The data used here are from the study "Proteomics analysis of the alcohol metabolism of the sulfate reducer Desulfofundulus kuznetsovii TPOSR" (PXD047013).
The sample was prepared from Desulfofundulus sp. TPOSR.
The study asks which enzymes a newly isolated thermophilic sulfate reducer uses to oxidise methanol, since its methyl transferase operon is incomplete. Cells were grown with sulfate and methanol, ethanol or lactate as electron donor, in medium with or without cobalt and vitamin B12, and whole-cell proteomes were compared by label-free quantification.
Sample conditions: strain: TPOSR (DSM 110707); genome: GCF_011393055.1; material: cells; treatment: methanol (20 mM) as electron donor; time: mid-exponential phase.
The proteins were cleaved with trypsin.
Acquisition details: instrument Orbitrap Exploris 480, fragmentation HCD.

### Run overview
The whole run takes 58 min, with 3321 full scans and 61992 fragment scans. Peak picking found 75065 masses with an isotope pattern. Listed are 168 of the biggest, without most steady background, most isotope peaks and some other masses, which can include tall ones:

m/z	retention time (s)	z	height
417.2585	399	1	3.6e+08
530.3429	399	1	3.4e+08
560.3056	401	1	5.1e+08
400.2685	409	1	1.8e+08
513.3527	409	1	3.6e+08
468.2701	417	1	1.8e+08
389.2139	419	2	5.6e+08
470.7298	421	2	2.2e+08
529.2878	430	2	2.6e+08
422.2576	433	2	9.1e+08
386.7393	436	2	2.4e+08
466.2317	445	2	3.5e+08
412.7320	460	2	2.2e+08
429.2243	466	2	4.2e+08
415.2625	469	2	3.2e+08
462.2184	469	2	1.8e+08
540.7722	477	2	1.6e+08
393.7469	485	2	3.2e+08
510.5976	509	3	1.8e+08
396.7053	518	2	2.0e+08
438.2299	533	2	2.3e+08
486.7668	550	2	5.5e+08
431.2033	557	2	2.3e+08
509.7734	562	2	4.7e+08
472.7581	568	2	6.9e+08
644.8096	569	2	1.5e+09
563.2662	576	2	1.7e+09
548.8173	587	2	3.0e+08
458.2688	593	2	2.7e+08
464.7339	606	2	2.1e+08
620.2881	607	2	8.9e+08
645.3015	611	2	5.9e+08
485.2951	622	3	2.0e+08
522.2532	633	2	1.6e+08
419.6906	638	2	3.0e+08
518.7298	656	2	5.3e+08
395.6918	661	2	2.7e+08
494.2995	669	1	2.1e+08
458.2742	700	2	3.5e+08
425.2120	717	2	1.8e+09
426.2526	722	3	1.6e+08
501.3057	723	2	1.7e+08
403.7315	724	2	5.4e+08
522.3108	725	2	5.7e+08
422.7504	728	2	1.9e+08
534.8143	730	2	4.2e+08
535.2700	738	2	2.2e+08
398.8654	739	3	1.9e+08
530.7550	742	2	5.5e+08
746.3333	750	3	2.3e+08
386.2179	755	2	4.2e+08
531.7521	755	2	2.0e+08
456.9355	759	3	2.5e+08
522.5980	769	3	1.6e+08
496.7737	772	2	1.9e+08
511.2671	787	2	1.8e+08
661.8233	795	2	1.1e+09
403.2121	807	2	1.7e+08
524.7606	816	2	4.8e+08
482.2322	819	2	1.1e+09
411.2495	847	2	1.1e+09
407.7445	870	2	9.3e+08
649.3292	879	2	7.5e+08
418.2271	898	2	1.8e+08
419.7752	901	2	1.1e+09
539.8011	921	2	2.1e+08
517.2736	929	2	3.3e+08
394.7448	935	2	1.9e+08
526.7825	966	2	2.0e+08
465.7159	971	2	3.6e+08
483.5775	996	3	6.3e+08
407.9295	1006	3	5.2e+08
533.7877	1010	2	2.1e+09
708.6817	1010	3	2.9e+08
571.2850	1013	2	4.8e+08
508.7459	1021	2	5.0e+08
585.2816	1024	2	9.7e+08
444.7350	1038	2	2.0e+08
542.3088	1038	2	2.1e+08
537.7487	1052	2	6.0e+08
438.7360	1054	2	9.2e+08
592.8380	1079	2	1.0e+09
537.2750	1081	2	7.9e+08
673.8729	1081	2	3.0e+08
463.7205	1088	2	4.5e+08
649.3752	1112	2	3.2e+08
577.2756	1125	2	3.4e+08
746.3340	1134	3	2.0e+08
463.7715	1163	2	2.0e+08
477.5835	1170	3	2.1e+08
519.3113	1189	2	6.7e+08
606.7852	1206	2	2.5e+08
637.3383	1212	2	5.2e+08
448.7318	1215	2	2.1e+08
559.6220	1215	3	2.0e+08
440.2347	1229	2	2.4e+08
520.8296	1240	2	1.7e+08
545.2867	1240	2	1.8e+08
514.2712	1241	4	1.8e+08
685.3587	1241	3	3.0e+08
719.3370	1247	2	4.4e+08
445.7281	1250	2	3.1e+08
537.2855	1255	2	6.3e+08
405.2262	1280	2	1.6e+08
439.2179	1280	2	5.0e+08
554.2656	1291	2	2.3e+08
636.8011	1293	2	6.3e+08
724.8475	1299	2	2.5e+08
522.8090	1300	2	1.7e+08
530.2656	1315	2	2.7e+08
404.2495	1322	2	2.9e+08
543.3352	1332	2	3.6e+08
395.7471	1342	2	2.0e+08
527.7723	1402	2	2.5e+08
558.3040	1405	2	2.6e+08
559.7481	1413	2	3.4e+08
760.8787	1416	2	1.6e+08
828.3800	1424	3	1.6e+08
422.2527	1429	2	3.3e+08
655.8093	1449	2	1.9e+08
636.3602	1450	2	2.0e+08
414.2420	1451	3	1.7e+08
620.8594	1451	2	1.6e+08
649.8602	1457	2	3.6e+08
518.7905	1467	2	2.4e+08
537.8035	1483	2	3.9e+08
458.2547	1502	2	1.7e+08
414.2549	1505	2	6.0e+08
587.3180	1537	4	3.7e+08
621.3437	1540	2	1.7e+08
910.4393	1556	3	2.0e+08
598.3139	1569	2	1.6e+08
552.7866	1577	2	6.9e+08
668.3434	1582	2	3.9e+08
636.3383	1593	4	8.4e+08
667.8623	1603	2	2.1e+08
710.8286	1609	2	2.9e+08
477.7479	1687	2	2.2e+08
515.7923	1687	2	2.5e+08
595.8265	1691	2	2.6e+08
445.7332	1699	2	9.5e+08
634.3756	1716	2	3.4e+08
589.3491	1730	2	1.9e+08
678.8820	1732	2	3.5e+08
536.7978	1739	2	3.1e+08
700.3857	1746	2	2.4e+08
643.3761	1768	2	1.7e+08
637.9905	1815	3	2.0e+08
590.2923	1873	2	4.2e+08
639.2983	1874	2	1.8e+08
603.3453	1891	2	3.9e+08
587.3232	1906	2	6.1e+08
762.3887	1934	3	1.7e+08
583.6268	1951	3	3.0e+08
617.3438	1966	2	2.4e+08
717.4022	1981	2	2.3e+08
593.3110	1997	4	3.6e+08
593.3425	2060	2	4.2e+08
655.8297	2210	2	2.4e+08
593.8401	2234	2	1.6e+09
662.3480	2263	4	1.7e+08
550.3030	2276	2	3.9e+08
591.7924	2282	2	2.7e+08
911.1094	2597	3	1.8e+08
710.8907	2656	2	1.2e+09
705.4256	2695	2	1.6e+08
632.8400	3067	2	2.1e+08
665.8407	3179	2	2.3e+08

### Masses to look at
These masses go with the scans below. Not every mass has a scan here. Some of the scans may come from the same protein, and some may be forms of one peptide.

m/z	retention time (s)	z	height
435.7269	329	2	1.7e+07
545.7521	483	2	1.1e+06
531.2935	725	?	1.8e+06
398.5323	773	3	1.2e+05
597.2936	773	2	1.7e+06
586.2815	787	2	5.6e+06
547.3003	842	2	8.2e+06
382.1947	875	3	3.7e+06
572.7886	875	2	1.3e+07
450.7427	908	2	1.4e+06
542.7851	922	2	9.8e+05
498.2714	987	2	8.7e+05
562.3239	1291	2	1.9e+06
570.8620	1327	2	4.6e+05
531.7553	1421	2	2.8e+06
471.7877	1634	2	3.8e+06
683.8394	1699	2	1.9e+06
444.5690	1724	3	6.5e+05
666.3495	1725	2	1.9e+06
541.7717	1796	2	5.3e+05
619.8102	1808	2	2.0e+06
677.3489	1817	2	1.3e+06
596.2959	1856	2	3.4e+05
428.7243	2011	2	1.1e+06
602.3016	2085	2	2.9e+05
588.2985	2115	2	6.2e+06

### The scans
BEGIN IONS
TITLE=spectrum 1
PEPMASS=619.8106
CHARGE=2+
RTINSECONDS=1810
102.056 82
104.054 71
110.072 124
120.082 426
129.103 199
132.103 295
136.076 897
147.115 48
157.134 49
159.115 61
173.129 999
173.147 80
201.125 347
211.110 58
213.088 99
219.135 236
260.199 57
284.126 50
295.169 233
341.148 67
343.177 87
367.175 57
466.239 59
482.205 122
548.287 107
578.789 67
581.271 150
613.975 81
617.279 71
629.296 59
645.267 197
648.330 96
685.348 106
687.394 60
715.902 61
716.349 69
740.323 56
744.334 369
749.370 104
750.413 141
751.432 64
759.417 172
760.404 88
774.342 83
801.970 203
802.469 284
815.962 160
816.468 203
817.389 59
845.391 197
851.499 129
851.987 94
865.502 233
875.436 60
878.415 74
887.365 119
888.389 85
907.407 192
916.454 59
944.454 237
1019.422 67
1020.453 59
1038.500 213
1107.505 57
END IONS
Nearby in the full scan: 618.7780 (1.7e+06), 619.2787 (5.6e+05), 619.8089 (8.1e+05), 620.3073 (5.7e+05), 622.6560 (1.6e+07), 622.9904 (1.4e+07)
Best match: SLYDTGHAVYL 0.99
Protein: CoB--CoM heterodisulfide reductase subunit C (SAMN02745219_00974, A0A1M6DMA6, Desulfofundulus thermosubterraneus)
Identified fragments: a2 = 173.129 | imm Y = 136.076 | b2 = 201.125 | y1 = 132.103 | b9 = 944.454 | y2 = 295.169 | y9 = 1038.500 | b8 = 845.391 | imm H = 110.072 | y7 = 760.404 | b7 = 774.342 | y8 = 875.436 | a9 = 916.454 | a8 = 817.389 | b10 = 1107.505 | internal TGHA = 367.175

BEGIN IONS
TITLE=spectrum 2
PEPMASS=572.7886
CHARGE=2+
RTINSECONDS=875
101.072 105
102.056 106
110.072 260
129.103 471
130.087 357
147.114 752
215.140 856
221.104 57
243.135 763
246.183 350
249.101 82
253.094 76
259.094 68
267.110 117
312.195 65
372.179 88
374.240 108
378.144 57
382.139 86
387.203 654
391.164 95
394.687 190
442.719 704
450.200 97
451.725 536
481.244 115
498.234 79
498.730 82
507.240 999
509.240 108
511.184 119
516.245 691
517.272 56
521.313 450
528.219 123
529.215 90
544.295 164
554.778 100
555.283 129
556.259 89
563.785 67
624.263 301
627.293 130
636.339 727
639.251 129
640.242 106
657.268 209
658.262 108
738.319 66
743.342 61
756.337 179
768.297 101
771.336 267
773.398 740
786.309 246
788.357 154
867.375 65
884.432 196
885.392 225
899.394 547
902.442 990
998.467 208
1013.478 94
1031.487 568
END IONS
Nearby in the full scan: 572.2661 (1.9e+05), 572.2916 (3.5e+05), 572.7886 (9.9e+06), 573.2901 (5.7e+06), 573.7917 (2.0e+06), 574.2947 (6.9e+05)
Best match: IEEHDFQVK 0.99
Protein: Translation initiation factor IF-3 (infC, A0A1M6F777, Desulfofundulus thermosubterraneus)
Identified fragments: y8-H2O 2+ = 507.240 | y7 = 902.442 | a2 = 215.140 | b2 = 243.135 | y1 = 147.114 | y6 = 773.398 | y5 = 636.339 | y7-H2O 2+ = 442.719 | y8 2+ = 516.245 | y6 2+ = 387.203 | y8 = 1031.487 | b7 = 899.394 | y7 2+ = 451.725 | y1-H2O = 129.103 | y4 = 521.313 | y1-NH3 = 130.087 | y2 = 246.183 | b5 = 624.263 | b6 = 771.336 | imm H = 110.072 | b8 = 998.467 | y7-H2O = 884.432 | internal HDFQ = 528.219 | internal EEHD = 511.184 | internal EH = 267.110 | a4 = 481.244 | b4 = 509.240 | y3 = 374.240 | imm E = 102.056 | imm Q = 101.072 | b7 2+ = 450.200 | internal DFQ = 391.164 | y8-H2O = 1013.478 | b3 = 372.179 | internal EHD = 382.139 | internal EH-H2O = 249.101 | internal HD = 253.094 | internal EE = 259.094 | parent-H2O 2+ = 563.785 | a6 = 743.342

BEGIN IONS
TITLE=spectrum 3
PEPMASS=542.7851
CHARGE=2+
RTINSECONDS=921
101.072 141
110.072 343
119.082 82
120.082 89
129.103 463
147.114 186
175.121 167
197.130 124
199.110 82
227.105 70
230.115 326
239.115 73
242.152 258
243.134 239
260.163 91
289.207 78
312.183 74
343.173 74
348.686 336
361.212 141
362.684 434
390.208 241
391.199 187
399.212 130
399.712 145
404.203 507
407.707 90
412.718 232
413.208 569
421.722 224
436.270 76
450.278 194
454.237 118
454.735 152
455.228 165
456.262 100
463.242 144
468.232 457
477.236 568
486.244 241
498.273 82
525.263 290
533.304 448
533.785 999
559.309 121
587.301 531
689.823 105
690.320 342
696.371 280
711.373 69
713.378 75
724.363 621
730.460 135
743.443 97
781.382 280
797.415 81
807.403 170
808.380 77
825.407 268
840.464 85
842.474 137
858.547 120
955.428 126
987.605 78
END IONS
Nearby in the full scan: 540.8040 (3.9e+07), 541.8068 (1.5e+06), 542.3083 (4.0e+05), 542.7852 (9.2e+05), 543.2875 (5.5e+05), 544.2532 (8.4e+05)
Best match: GREIMHTQL 0.99
Protein: Translation initiation factor IF-3 (infC, A0A1M6F777, Desulfofundulus thermosubterraneus)
Identified fragments: parent-H2O 2+ = 533.785 | b6 = 724.363 | b7 2+ = 413.208 | b8 2+ = 477.236 | b5 = 587.301 | b7-H2O 2+ = 404.203 | b8-H2O 2+ = 468.232 | b6 2+ = 362.684 | imm H = 110.072 | internal TQ = 230.115 | a6 = 696.371 | b7 = 825.407 | y2-H2O = 242.152 | y2-NH3 = 243.134 | b7-H2O = 807.403 | imm Q = 101.072 | y3 = 361.212 | a5 = 559.309 | b4 = 456.262 | y2 = 260.163 | y4 = 498.273 | a7 = 797.415 | b7-NH3 = 808.380 | b3 = 343.173 | internal HT = 239.115

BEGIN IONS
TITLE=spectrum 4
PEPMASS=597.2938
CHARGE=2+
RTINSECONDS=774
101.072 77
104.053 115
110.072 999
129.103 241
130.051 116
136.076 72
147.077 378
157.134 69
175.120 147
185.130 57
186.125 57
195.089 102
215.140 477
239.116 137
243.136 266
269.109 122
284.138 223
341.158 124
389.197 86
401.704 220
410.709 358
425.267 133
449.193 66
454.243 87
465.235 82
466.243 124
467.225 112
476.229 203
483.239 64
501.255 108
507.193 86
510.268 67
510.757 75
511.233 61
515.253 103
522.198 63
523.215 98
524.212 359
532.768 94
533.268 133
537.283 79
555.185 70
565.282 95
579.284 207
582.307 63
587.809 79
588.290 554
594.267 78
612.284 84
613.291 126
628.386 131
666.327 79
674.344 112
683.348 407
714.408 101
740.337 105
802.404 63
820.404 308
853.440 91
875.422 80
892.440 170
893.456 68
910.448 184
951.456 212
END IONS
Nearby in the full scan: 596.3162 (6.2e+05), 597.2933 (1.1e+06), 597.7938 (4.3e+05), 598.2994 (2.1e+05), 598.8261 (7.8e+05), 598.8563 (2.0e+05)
Best match: EIMHTQLGHQ 0.99
Protein: Translation initiation factor IF-3 (infC, A0A1M6F777, Desulfofundulus thermosubterraneus)
Identified fragments: imm H = 110.072 | parent-H2O 2+ = 588.290 | a2 = 215.140 | y6 = 683.348 | y1 = 147.077 | y7 2+ = 410.709 | y7 = 820.404 | b2 = 243.136 | y2 = 284.138 | y7-H2O 2+ = 401.704 | y8 = 951.456 | y8 2+ = 476.229 | b8 = 910.448 | b8-H2O = 892.440 | internal HT = 239.116 | y3 = 341.158 | internal MH = 269.109 | y1-NH3 = 130.051 | imm M = 104.053 | y8-H2O 2+ = 467.225 | b6 = 740.337 | b9-H2O 2+ = 515.253 | internal GH = 195.089 | y5-NH3 = 565.282 | y9 2+ = 532.768 | b7 = 853.440 | y4 = 454.243 | b5 = 612.284 | y6-NH3 = 666.327 | b5-H2O = 594.267 | imm Q = 101.072 | a4 = 483.239 | y7-H2O = 802.404 | y5 = 582.307 | b4 = 511.233

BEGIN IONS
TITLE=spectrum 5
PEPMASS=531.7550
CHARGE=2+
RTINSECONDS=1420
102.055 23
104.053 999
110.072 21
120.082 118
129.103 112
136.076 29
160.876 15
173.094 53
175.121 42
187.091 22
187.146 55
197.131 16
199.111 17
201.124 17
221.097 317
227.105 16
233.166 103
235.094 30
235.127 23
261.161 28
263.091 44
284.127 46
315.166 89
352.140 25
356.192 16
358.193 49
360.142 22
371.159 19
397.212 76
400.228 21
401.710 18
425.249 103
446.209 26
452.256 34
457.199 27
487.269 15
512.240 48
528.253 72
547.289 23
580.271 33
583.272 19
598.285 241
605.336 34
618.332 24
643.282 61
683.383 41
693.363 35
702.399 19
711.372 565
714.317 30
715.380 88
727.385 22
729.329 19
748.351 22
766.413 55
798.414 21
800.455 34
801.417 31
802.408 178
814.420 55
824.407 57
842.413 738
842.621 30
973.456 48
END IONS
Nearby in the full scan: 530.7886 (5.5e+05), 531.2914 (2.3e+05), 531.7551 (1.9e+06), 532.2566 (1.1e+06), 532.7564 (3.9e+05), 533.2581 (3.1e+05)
Best match: KADPGELMMA 0.99
Protein: Quinone-modifying oxidoreductase subunit QmoC (SAMN02745219_03062, A0A1M6L5C9, Desulfofundulus thermosubterraneus)
Identified fragments: imm M = 104.053 | b8 = 842.413 | b7 = 711.372 | y2 = 221.097 | b6 = 598.285 | b3 = 315.166 | internal PGEL = 397.212 | internal PGELM = 528.253 | b8-H2O = 824.407 | a8 = 814.420 | b9 = 973.456 | internal ADP = 284.127 | internal MM = 263.091 | b7-H2O = 693.363 | b6-H2O = 580.271 | internal MM-CO = 235.094 | y3 = 352.140 | imm E = 102.055 | b5 2+ = 235.127 | y7 = 748.351 | b7 2+ = 356.192

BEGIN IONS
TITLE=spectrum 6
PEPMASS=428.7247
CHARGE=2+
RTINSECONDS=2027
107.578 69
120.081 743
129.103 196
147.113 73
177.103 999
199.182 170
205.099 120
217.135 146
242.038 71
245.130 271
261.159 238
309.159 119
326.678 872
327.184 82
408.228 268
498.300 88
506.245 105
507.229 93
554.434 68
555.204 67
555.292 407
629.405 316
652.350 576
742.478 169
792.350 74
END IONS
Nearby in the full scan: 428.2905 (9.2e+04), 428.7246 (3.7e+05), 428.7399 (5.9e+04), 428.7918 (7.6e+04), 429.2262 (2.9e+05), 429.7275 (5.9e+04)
Best match: GFPFFNK 0.99
Protein: CoB--CoM heterodisulfide reductase subunit C (SAMN02745219_00974, A0A1M6DMA6, Desulfofundulus thermosubterraneus)
Identified fragments: a2 = 177.103 | y5 2+ = 326.678 | imm F = 120.081 | y5 = 652.350 | y4 = 555.292 | internal FP = 245.130 | y3 = 408.228 | y2 = 261.159 | y1-H2O = 129.103 | internal FP-CO = 217.135 | b2 = 205.099 | internal PFFN = 506.245 | y1 = 147.113

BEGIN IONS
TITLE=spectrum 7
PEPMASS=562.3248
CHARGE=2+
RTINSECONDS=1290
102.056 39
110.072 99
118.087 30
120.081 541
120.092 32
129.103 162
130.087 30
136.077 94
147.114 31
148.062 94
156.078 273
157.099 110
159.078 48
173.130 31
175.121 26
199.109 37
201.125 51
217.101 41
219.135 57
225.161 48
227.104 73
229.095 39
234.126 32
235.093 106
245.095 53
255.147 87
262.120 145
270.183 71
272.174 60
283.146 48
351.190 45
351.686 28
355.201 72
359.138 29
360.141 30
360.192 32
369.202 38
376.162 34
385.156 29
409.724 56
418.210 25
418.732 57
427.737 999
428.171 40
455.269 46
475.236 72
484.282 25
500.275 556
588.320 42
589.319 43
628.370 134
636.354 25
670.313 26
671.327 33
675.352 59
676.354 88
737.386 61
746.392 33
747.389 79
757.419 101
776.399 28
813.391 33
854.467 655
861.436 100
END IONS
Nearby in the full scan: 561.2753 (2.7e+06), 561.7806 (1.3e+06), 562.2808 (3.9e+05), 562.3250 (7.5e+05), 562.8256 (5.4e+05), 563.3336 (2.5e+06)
Best match: VGLPEKPPSTV 0.99
Protein: CoB--CoM heterodisulfide reductase subunit C (SAMN02745219_00974, A0A1M6DMA6, Desulfofundulus thermosubterraneus)
Identified fragments: y8 2+ = 427.737 | y8 = 854.467 | y5 = 500.275 | a2 = 129.103 | y6 = 628.370 | b2 = 157.099 | y7 = 757.419 | internal PE = 227.104 | internal PEK = 355.201 | b3 = 270.183 | y8-H2O 2+ = 418.732 | y2 = 219.135 | y2-H2O = 201.125 | imm E = 102.056 | internal PE-CO = 199.109 | y1 = 118.087 | y9 2+ = 484.282

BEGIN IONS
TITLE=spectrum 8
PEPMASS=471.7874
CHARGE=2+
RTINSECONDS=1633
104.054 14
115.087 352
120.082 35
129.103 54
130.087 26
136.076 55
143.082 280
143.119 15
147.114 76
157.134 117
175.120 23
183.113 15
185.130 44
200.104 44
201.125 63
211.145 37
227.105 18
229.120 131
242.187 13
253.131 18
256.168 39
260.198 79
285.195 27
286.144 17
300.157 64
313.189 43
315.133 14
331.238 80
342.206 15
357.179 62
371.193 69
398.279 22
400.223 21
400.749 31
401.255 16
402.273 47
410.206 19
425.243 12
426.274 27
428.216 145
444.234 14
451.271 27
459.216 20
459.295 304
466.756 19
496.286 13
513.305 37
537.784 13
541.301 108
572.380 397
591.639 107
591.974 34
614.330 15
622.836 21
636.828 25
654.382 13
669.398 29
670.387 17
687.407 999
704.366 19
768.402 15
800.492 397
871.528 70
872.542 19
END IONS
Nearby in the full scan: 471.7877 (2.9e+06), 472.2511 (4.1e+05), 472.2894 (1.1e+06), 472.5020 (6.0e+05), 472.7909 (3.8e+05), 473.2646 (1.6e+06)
Best match: AAIDLGAALK 0.99
Protein: Protein-glutamate methylesterase/protein-glutamine glutaminase (cheB, A0A1M6K171, Desulfofundulus thermosubterraneus)
Identified fragments: y7 = 687.407 | y8 = 800.492 | y6 = 572.380 | a2 = 115.087 | y5 = 459.295 | b2 = 143.082 | internal ID = 229.120 | internal AI-CO = 157.134 | b6 = 541.301 | y3 = 331.238 | y2 = 260.198 | y1 = 147.114 | y9 = 871.528 | b4 = 371.193 | internal AID = 300.157 | internal ID-CO = 201.125 | internal DLGA = 357.179 | y1-H2O = 129.103 | y4 = 402.273 | internal AI = 185.130 | internal GAA = 200.104 | internal LGAA = 313.189 | b3 = 256.168 | a6 = 513.305 | y8 2+ = 400.749 | y7-H2O = 669.398 | y1-NH3 = 130.087 | y7-NH3 = 670.387 | internal DLG = 286.144 | internal IDL = 342.206 | y2-H2O = 242.187

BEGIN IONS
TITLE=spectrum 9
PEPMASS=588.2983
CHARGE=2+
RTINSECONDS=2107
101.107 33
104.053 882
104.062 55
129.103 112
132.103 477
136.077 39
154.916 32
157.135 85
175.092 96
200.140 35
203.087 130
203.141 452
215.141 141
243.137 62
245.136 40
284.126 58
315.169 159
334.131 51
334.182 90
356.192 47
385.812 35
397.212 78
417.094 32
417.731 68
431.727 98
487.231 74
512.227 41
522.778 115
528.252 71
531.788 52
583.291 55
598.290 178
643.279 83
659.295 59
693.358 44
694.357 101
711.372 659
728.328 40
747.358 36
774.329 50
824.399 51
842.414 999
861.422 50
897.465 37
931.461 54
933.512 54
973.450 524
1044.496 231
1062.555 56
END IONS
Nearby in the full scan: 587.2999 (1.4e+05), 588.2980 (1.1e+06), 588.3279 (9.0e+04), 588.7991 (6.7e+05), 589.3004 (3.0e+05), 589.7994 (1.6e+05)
Compared with scan 5, the neutral mass is about 113.09 Da heavier. The peaks in common include that scan's b3, b6, b7, b7 2+, b8 and b9. Moved by the same mass: scan 5's y2 to 334.182 (y3 here), y7 to 861.422 (y8 here).
Best match: KADPGELMMAL 0.99
Protein: Quinone-modifying oxidoreductase subunit QmoC (SAMN02745219_03062, A0A1M6L5C9, Desulfofundulus thermosubterraneus)
Identified fragments: b8 = 842.414 | imm M = 104.053 | b7 = 711.372 | b9 = 973.450 | y1 = 132.103 | y2 = 203.141 | b10 = 1044.496 | b6 = 598.290 | b3 = 315.169 | internal EL-CO = 215.141 | internal MA = 203.087 | internal MA-CO = 175.092 | y3 = 334.182 | internal PGEL = 397.212 | b9 2+ = 487.231 | internal PGELM = 528.252 | internal EL = 243.137 | internal PGELMM = 659.295 | internal ADP = 284.126 | b8-H2O = 824.399 | y8 = 861.422 | b7 2+ = 356.192 | b7-H2O = 693.358 | internal LM = 245.136 | b2 = 200.140 | a1 = 101.107

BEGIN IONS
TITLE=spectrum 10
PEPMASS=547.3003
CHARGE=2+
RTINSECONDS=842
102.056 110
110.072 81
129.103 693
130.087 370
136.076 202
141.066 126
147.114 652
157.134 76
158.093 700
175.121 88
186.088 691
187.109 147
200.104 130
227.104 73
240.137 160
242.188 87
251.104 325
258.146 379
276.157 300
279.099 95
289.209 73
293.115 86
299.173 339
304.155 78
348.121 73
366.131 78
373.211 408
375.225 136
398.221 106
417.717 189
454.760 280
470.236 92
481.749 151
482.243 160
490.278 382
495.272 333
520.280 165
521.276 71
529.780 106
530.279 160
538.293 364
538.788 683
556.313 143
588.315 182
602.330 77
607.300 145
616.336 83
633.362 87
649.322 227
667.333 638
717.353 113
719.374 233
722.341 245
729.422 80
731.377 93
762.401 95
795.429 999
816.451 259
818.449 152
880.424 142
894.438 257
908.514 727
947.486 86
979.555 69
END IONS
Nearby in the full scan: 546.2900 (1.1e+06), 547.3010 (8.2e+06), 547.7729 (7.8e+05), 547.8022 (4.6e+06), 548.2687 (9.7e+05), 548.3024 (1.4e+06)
Best match: NALKEYVEK 0.99
Protein: Ribosome hibernation promoting factor (raiA, A0A6N7ISY1, Desulfofundulus thermobenzoicus)
Identified fragments: y6 = 795.429 | y7 = 908.514 | a2 = 158.093 | y1-H2O = 129.103 | b2 = 186.088 | parent-NH3 2+ = 538.788 | y1 = 147.114 | y5 = 667.333 | y8 2+ = 490.278 | y2-H2O = 258.146 | y1-NH3 = 130.087 | y4 = 538.293 | b3 = 299.173 | y2 = 276.157 | y7 2+ = 454.760 | b6 = 719.374 | y5-H2O = 649.322 | imm Y = 136.076 | y4-H2O = 520.280 | b7 = 818.449 | b5 = 556.313 | y3 = 375.225 | imm E = 102.056 | y6 2+ = 398.221 | internal LK = 242.188 | b8 = 947.486 | internal EY = 293.115 | y8 = 979.555

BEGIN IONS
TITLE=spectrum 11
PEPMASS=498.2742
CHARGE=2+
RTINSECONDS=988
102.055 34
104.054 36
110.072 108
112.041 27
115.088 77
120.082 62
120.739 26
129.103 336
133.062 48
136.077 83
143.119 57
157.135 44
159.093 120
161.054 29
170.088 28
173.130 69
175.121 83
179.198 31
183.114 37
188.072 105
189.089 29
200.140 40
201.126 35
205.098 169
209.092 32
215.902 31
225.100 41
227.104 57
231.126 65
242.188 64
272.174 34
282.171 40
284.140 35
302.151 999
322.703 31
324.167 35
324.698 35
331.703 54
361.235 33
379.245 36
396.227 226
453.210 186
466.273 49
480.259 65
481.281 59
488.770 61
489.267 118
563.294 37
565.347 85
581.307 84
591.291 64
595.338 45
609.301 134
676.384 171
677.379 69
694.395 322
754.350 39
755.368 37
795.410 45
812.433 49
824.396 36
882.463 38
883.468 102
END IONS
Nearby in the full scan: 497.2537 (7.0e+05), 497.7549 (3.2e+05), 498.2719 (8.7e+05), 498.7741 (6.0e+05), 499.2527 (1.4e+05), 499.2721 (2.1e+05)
Best match: IKHSVEPW 0.99
Protein: Quinone-modifying oxidoreductase subunit QmoC (SAMN02745219_03062, A0A1M6L5C9, Desulfofundulus thermosubterraneus)
Identified fragments: y2 = 302.151 | b6 = 694.395 | b7 2+ = 396.227 | internal HSVE = 453.210 | b6-H2O = 676.384 | y1 = 205.098 | imm W = 159.093 | parent-H2O 2+ = 489.267 | imm H = 110.072 | b5 = 565.347 | b2 = 242.188 | internal EP = 227.104 | b4 = 466.273 | internal HS = 225.100 | y6 = 754.350 | y7 = 882.463 | b3 = 379.245 | internal HSV = 324.167 | y2-H2O = 284.140 | imm E = 102.055 | b3-H2O = 361.235 | internal EP-H2O = 209.092

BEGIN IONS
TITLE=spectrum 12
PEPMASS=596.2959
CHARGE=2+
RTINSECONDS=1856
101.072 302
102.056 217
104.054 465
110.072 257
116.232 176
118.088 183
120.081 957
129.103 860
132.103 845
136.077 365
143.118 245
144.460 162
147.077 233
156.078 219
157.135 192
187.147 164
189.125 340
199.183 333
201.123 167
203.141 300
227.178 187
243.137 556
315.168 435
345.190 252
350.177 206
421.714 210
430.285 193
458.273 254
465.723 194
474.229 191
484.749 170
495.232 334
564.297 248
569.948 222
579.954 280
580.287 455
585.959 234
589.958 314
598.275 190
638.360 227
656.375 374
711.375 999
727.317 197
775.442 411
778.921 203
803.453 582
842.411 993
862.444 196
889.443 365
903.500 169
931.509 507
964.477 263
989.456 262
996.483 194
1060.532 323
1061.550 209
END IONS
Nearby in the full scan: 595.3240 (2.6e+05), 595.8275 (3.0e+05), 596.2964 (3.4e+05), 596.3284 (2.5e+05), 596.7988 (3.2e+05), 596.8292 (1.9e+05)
Against scan 9, the neutral mass is about 16.00 Da heavier. Shared peaks include that scan's b3, b7, b8, y1 and y2. Moved by the same mass, divided by the ion's charge: scan 9's b9 to 989.456, b9 2+ to 495.232, y3 to 350.177.
Best match: KADPGELMM(+15.99)AL 0.99
Protein: Quinone-modifying oxidoreductase subunit QmoC (SAMN02745219_03062, A0A1M6L5C9, Desulfofundulus thermosubterraneus)
Identified fragments: b7 = 711.375 | b8 = 842.411 | y1 = 132.103 | imm M = 104.054 | b6-H2O = 580.287 | b3 = 315.168 | b9 2+ = 495.232 | y2 = 203.141 | b9 = 989.456 | parent-CH4SO 2+ = 564.297 | imm E = 102.056 | b8 2+ = 421.714 | y3 = 350.177

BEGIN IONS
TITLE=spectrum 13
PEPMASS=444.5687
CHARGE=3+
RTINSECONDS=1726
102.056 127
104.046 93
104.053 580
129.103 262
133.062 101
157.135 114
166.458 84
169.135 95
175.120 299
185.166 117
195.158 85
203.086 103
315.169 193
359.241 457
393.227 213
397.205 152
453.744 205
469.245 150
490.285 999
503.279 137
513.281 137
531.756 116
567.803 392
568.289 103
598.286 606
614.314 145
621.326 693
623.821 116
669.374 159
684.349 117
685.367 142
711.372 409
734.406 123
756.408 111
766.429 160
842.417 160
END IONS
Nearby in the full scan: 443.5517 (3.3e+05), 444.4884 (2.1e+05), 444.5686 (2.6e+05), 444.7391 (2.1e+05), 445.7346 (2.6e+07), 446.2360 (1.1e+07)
Against scan 9, this peptide measures about 156.10 Da heavier. Shared peaks include scan 9's b3, b6, b7 and b8. Shifted by that mass: that scan's y2 to 359.241 (y3 here), y3 to 490.285 (y4 here).
Best match: KADPGELMMALR 0.99
Protein: Quinone-modifying oxidoreductase subunit QmoC (SAMN02745219_03062, A0A1M6L5C9, Desulfofundulus thermosubterraneus)
Identified fragments: y4 = 490.285 | y5 = 621.326 | b6 = 598.286 | imm M = 104.053 | y3 = 359.241 | b7 = 711.372 | y1 = 175.120 | b3 = 315.169 | b8 = 842.417 | b5 = 469.245 | imm E = 102.056 | y6 = 734.406 | internal MA = 203.086

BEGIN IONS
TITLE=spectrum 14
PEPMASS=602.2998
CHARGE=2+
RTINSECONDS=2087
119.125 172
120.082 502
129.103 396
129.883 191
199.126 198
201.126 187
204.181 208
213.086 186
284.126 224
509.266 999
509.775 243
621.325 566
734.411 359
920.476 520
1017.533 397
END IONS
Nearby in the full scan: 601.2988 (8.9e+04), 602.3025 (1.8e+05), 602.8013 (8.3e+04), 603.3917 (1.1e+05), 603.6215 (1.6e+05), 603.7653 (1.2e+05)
Best match: ADPGELMMALR 0.90
Protein: Quinone-modifying oxidoreductase subunit QmoC (SAMN02745219_03062, A0A1M6L5C9, Desulfofundulus thermosubterraneus)
Identified fragments: y9 2+ = 509.266 | y5 = 621.325 | y8 = 920.476 | y9 = 1017.533 | y6 = 734.411 | b3 = 284.126 | internal DP = 213.086

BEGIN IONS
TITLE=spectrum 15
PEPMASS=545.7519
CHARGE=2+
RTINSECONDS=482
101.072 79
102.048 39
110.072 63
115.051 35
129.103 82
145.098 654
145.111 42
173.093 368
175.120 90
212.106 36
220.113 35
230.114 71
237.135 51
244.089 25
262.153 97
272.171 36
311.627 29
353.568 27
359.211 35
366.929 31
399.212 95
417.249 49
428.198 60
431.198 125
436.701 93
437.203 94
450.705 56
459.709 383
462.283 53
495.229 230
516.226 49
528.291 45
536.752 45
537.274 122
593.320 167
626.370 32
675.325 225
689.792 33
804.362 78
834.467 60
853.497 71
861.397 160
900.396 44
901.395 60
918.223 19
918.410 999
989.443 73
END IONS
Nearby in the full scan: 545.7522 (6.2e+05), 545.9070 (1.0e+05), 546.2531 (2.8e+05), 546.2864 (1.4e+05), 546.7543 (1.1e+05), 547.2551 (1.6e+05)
Best match: TAGGEEFHSR 0.99
Protein: Alkyl hydroperoxide reductase subunit F (SAMN02745219_00115, A0A1M6AE77, Desulfofundulus thermosubterraneus)
Identified fragments: y8 = 918.410 | a2 = 145.098 | y8 2+ = 459.709 | b2 = 173.093 | y9 2+ = 495.229 | y5 = 675.325 | y7 = 861.397 | y7 2+ = 431.198 | y2 = 262.153 | y3 = 399.212 | y1 = 175.120 | y6 = 804.362 | y9 = 989.443 | b3 = 230.114 | imm H = 110.072 | y8-H2O 2+ = 450.705 | parent-H2O 2+ = 536.752 | y8-H2O = 900.396 | b3-H2O = 212.106 | internal GG = 115.051

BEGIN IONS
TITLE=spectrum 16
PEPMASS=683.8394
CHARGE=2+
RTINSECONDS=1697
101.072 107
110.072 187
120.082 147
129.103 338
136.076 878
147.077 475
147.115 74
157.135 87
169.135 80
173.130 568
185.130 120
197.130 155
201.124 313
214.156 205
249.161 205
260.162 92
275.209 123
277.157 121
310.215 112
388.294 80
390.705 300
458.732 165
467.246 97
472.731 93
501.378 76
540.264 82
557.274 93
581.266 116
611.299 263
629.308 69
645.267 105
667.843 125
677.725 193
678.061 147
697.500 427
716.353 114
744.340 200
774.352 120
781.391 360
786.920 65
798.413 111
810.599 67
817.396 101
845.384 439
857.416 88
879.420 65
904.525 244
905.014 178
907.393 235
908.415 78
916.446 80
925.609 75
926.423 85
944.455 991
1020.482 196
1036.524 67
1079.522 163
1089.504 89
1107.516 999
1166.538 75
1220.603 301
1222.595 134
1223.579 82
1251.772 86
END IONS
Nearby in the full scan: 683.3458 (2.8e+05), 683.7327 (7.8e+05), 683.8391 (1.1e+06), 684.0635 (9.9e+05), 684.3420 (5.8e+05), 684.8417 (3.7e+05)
Against scan 1, this peptide measures about 128.06 Da heavier. Recurring here: scan 1's b2, b7, b8, b9 and b10. Moved by the same mass: scan 1's y1 to 260.162 (y3 here).
Best match: SLYDTGHAVYLAG 0.99
Protein: CoB--CoM heterodisulfide reductase subunit C (SAMN02745219_00974, A0A1M6DMA6, Desulfofundulus thermosubterraneus)
Identified fragments: b10 = 1107.516 | b9 = 944.455 | imm Y = 136.076 | a2 = 173.130 | y2 = 147.077 | b8 = 845.384 | b2 = 201.124 | b11 = 1220.603 | internal LY-CO = 249.161 | imm H = 110.072 | a10 = 1079.522 | internal LY = 277.157 | internal LA = 185.130 | b7 = 774.352 | b9 2+ = 472.731 | y3 = 260.162 | b10-H2O = 1089.504 | internal LA-CO = 157.135

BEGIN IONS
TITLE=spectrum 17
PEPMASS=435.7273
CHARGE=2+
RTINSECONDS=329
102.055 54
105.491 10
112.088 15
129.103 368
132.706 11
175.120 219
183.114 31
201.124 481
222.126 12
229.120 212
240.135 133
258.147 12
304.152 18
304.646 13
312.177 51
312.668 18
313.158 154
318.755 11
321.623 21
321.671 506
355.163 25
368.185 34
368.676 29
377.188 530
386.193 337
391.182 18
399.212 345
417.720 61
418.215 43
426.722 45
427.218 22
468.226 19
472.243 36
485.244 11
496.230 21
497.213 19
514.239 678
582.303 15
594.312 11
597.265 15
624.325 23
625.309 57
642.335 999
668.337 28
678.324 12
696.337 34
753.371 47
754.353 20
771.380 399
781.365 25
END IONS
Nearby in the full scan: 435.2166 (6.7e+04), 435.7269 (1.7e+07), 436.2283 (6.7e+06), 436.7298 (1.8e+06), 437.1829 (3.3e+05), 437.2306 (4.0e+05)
Best match: VEKDSHR 0.99
Protein: Ribosome hibernation promoting factor (raiA, A0A6N7ISY1, Desulfofundulus thermobenzoicus)
Identified fragments: y5 = 642.335 | y4 = 514.239 | y6-H2O 2+ = 377.188 | y5 2+ = 321.671 | a2 = 201.124 | y6 = 771.380 | y3 = 399.212 | y6 2+ = 386.193 | y1 = 175.120 | b2 = 229.120 | y5-NH3 2+ = 313.158 | internal EK-H2O = 240.135 | y5-NH3 = 625.309 | imm E = 102.055 | y2 = 312.177 | y6-H2O = 753.371 | parent-H2O 2+ = 426.722 | b4 = 472.243 | b6 = 696.337 | a6 = 668.337 | y5-H2O = 624.325 | parent-NH3 2+ = 427.218 | y4-H2O = 496.230 | y6-NH3 = 754.353 | y4-NH3 = 497.213 | internal KDSH = 468.226 | y5-H2O 2+ = 312.668 | imm R-NH3 = 112.088 | b6-H2O = 678.324 | internal EK = 258.147

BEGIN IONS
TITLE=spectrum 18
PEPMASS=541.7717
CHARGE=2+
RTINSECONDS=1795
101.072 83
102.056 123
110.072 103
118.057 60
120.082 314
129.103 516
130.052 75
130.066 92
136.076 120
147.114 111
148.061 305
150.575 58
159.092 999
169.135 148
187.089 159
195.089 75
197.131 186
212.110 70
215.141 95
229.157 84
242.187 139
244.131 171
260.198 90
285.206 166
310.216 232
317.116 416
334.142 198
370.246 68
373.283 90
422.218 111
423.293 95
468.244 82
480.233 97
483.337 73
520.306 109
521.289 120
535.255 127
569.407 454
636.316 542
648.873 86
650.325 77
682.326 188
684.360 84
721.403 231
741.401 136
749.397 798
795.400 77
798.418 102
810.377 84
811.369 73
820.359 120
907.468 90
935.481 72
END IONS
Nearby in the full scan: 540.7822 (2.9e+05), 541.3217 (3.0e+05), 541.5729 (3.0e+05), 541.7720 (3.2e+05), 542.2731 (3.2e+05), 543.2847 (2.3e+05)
Best match: HGVQVDLWE 0.98
Protein: dCMP deaminase (SAMN02745219_02055, A0A1M6HN51, Desulfofundulus thermosubterraneus)
Identified fragments: imm W = 159.092 | b7 = 749.397 | b6 = 636.316 | y1 = 148.061 | a7 = 721.403 | y2 = 334.142 | imm E = 102.056 | b5 = 521.289 | b4 = 422.218 | imm H = 110.072 | imm Q = 101.072 | b8 2+ = 468.244 | b2 = 195.089 | y1-H2O = 130.052 | b8 = 935.481

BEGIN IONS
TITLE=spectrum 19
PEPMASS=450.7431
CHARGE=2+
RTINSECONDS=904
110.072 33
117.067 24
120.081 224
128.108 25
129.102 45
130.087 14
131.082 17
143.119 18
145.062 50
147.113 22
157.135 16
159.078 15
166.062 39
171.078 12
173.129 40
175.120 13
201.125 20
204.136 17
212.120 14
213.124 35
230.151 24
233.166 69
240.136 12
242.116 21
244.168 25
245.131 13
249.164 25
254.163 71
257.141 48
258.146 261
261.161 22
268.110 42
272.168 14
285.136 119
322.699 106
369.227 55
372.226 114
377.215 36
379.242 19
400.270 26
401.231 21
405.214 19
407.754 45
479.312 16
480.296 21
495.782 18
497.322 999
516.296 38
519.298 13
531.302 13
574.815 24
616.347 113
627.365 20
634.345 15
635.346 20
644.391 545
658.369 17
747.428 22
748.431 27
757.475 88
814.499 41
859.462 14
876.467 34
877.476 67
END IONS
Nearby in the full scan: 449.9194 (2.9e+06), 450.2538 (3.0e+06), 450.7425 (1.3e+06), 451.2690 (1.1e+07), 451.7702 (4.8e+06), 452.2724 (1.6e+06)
Best match: FHPFPAGK 0.98
Protein: Protein-glutamate methylesterase/protein-glutamine glutaminase (cheB, A0A1M6K171, Desulfofundulus thermosubterraneus)
Identified fragments: y3-NH3 = 258.146 | imm F = 120.081 | b2 = 285.136 | y4 = 372.226 | y6 = 616.347 | a2 = 257.141 | y1-H2O = 129.102 | imm H = 110.072 | y1 = 147.113 | y2 = 204.136 | y1-NH3 = 130.087 | y5 = 519.298

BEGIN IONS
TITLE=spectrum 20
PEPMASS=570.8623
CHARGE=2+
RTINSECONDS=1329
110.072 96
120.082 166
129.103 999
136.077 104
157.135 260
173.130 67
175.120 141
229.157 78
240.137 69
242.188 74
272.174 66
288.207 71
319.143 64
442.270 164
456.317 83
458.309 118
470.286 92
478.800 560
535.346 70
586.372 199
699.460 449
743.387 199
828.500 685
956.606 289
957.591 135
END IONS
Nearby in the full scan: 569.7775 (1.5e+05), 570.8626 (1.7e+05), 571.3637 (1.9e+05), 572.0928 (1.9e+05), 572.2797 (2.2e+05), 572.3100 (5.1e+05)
Best match: ALKELQAVIR 0.99
Protein: CoB--CoM heterodisulfide reductase subunit C (SAMN02745219_00974, A0A1M6DMA6, Desulfofundulus thermosubterraneus)
Identified fragments: y7 = 828.500 | y8 2+ = 478.800 | y6 = 699.460 | y8 = 956.606 | a2 = 157.135 | y5 = 586.372 | b4 = 442.270 | y1 = 175.120 | y4 = 458.309 | y8-NH3 2+ = 470.286 | internal LK = 242.188 | y2 = 288.207 | y9 2+ = 535.346

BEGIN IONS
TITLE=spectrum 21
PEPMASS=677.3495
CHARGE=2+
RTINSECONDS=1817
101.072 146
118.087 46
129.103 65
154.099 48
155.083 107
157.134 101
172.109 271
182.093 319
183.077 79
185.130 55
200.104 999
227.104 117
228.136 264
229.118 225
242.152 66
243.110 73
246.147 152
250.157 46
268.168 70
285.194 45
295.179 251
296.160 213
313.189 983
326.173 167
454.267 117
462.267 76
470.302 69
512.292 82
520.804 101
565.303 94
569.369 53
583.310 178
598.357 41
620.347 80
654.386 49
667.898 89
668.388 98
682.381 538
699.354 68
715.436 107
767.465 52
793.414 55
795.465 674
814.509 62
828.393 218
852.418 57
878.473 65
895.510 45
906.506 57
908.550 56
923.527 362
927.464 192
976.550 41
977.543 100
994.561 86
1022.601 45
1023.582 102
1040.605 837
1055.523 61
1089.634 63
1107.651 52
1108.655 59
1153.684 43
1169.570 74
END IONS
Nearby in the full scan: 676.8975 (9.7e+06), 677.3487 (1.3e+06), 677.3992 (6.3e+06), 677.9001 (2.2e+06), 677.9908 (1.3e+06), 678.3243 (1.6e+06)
Best match: ALNQVEDFVYR 0.90
Protein: Serine protease, ClpP class (SAMN02745219_00511, A0A1M6BTW3, Desulfofundulus thermosubterraneus)
Identified fragments: y6 = 828.393 | y7 = 927.464 | imm Q = 101.072 | a2 = 157.134 | y9 = 1169.570 | y5 = 699.354 | y8 = 1055.523 | b2 = 185.130

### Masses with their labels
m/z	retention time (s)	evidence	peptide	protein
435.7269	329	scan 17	VEKDSHR	raiA
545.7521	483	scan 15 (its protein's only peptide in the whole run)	TAGGEEFHSR	Alkyl hydroperoxide reductase subunit F (A0A1M6AE77) (rests on one peptide)
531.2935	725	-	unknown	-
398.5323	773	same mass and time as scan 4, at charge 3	EIMHTQLGHQ	infC
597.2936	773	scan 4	EIMHTQLGHQ	infC
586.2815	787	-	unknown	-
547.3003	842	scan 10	NALKEYVEK	raiA
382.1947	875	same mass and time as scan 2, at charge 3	IEEHDFQVK	infC
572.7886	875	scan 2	IEEHDFQVK	infC
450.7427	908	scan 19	FHPFPAGK	cheB
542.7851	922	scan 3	GREIMHTQL	infC
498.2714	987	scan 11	IKHSVEPW	Quinone-modifying oxidoreductase subunit QmoC (A0A1M6L5C9)
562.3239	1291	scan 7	VGLPEKPPSTV	CoB--CoM heterodisulfide reductase subunit C (A0A1M6DMA6)
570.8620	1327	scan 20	ALKELQAVIR	CoB--CoM heterodisulfide reductase subunit C (A0A1M6DMA6)
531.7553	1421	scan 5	KADPGELMMA	Quinone-modifying oxidoreductase subunit QmoC (A0A1M6L5C9)
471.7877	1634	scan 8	AAIDLGAALK	cheB
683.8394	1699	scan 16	SLYDTGHAVYLAG	CoB--CoM heterodisulfide reductase subunit C (A0A1M6DMA6)
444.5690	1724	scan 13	KADPGELMMALR	Quinone-modifying oxidoreductase subunit QmoC (A0A1M6L5C9)
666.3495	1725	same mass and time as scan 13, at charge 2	KADPGELMMALR	Quinone-modifying oxidoreductase subunit QmoC (A0A1M6L5C9)
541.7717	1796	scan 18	HGVQVDLWE	dCMP deaminase (A0A1M6HN51)
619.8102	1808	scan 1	SLYDTGHAVYL	CoB--CoM heterodisulfide reductase subunit C (A0A1M6DMA6)
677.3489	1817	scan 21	ALNQVEDFVYR	Serine protease, ClpP class (A0A1M6BTW3)
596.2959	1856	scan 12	KADPGELMM(+15.99)AL	Quinone-modifying oxidoreductase subunit QmoC (A0A1M6L5C9)
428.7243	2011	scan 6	GFPFFNK	CoB--CoM heterodisulfide reductase subunit C (A0A1M6DMA6)
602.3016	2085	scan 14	ADPGELMMALR	Quinone-modifying oxidoreductase subunit QmoC (A0A1M6L5C9)
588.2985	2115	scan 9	KADPGELMMAL	Quinone-modifying oxidoreductase subunit QmoC (A0A1M6L5C9)

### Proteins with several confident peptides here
- Scans 1, 6, 7, 16 and 20: 5 peptides of CoB--CoM heterodisulfide reductase subunit C (SAMN02745219_00974, A0A1M6DMA6, Desulfofundulus thermosubterraneus). These scans cover residues 51-57, 123-135, 143-153 and 158-167 of its 184 residues.
- Scans 2, 3 and 4: 3 peptides of Translation initiation factor IF-3 (infC, A0A1M6F777, Desulfofundulus thermosubterraneus). These scans cover residues 108-116 and 138-149 of its 204 residues.
- Scans 5, 9, 11, 12, 13 and 14: 5 peptides of Quinone-modifying oxidoreductase subunit QmoC (SAMN02745219_03062, A0A1M6L5C9, Desulfofundulus thermosubterraneus). These scans cover residues 58-65 and 80-91 of its 381 residues.
- Scans 8 and 19: 2 peptides of Protein-glutamate methylesterase/protein-glutamine glutaminase (cheB, A0A1M6K171, Desulfofundulus thermosubterraneus). These scans cover residues 139-146 and 419-428 of its 443 residues.
- Scans 10 and 17: 2 peptides of Ribosome hibernation promoting factor (raiA, A0A6N7ISY1, Desulfofundulus thermobenzoicus). These scans cover residues 14-22 and 43-49 of its 173 residues.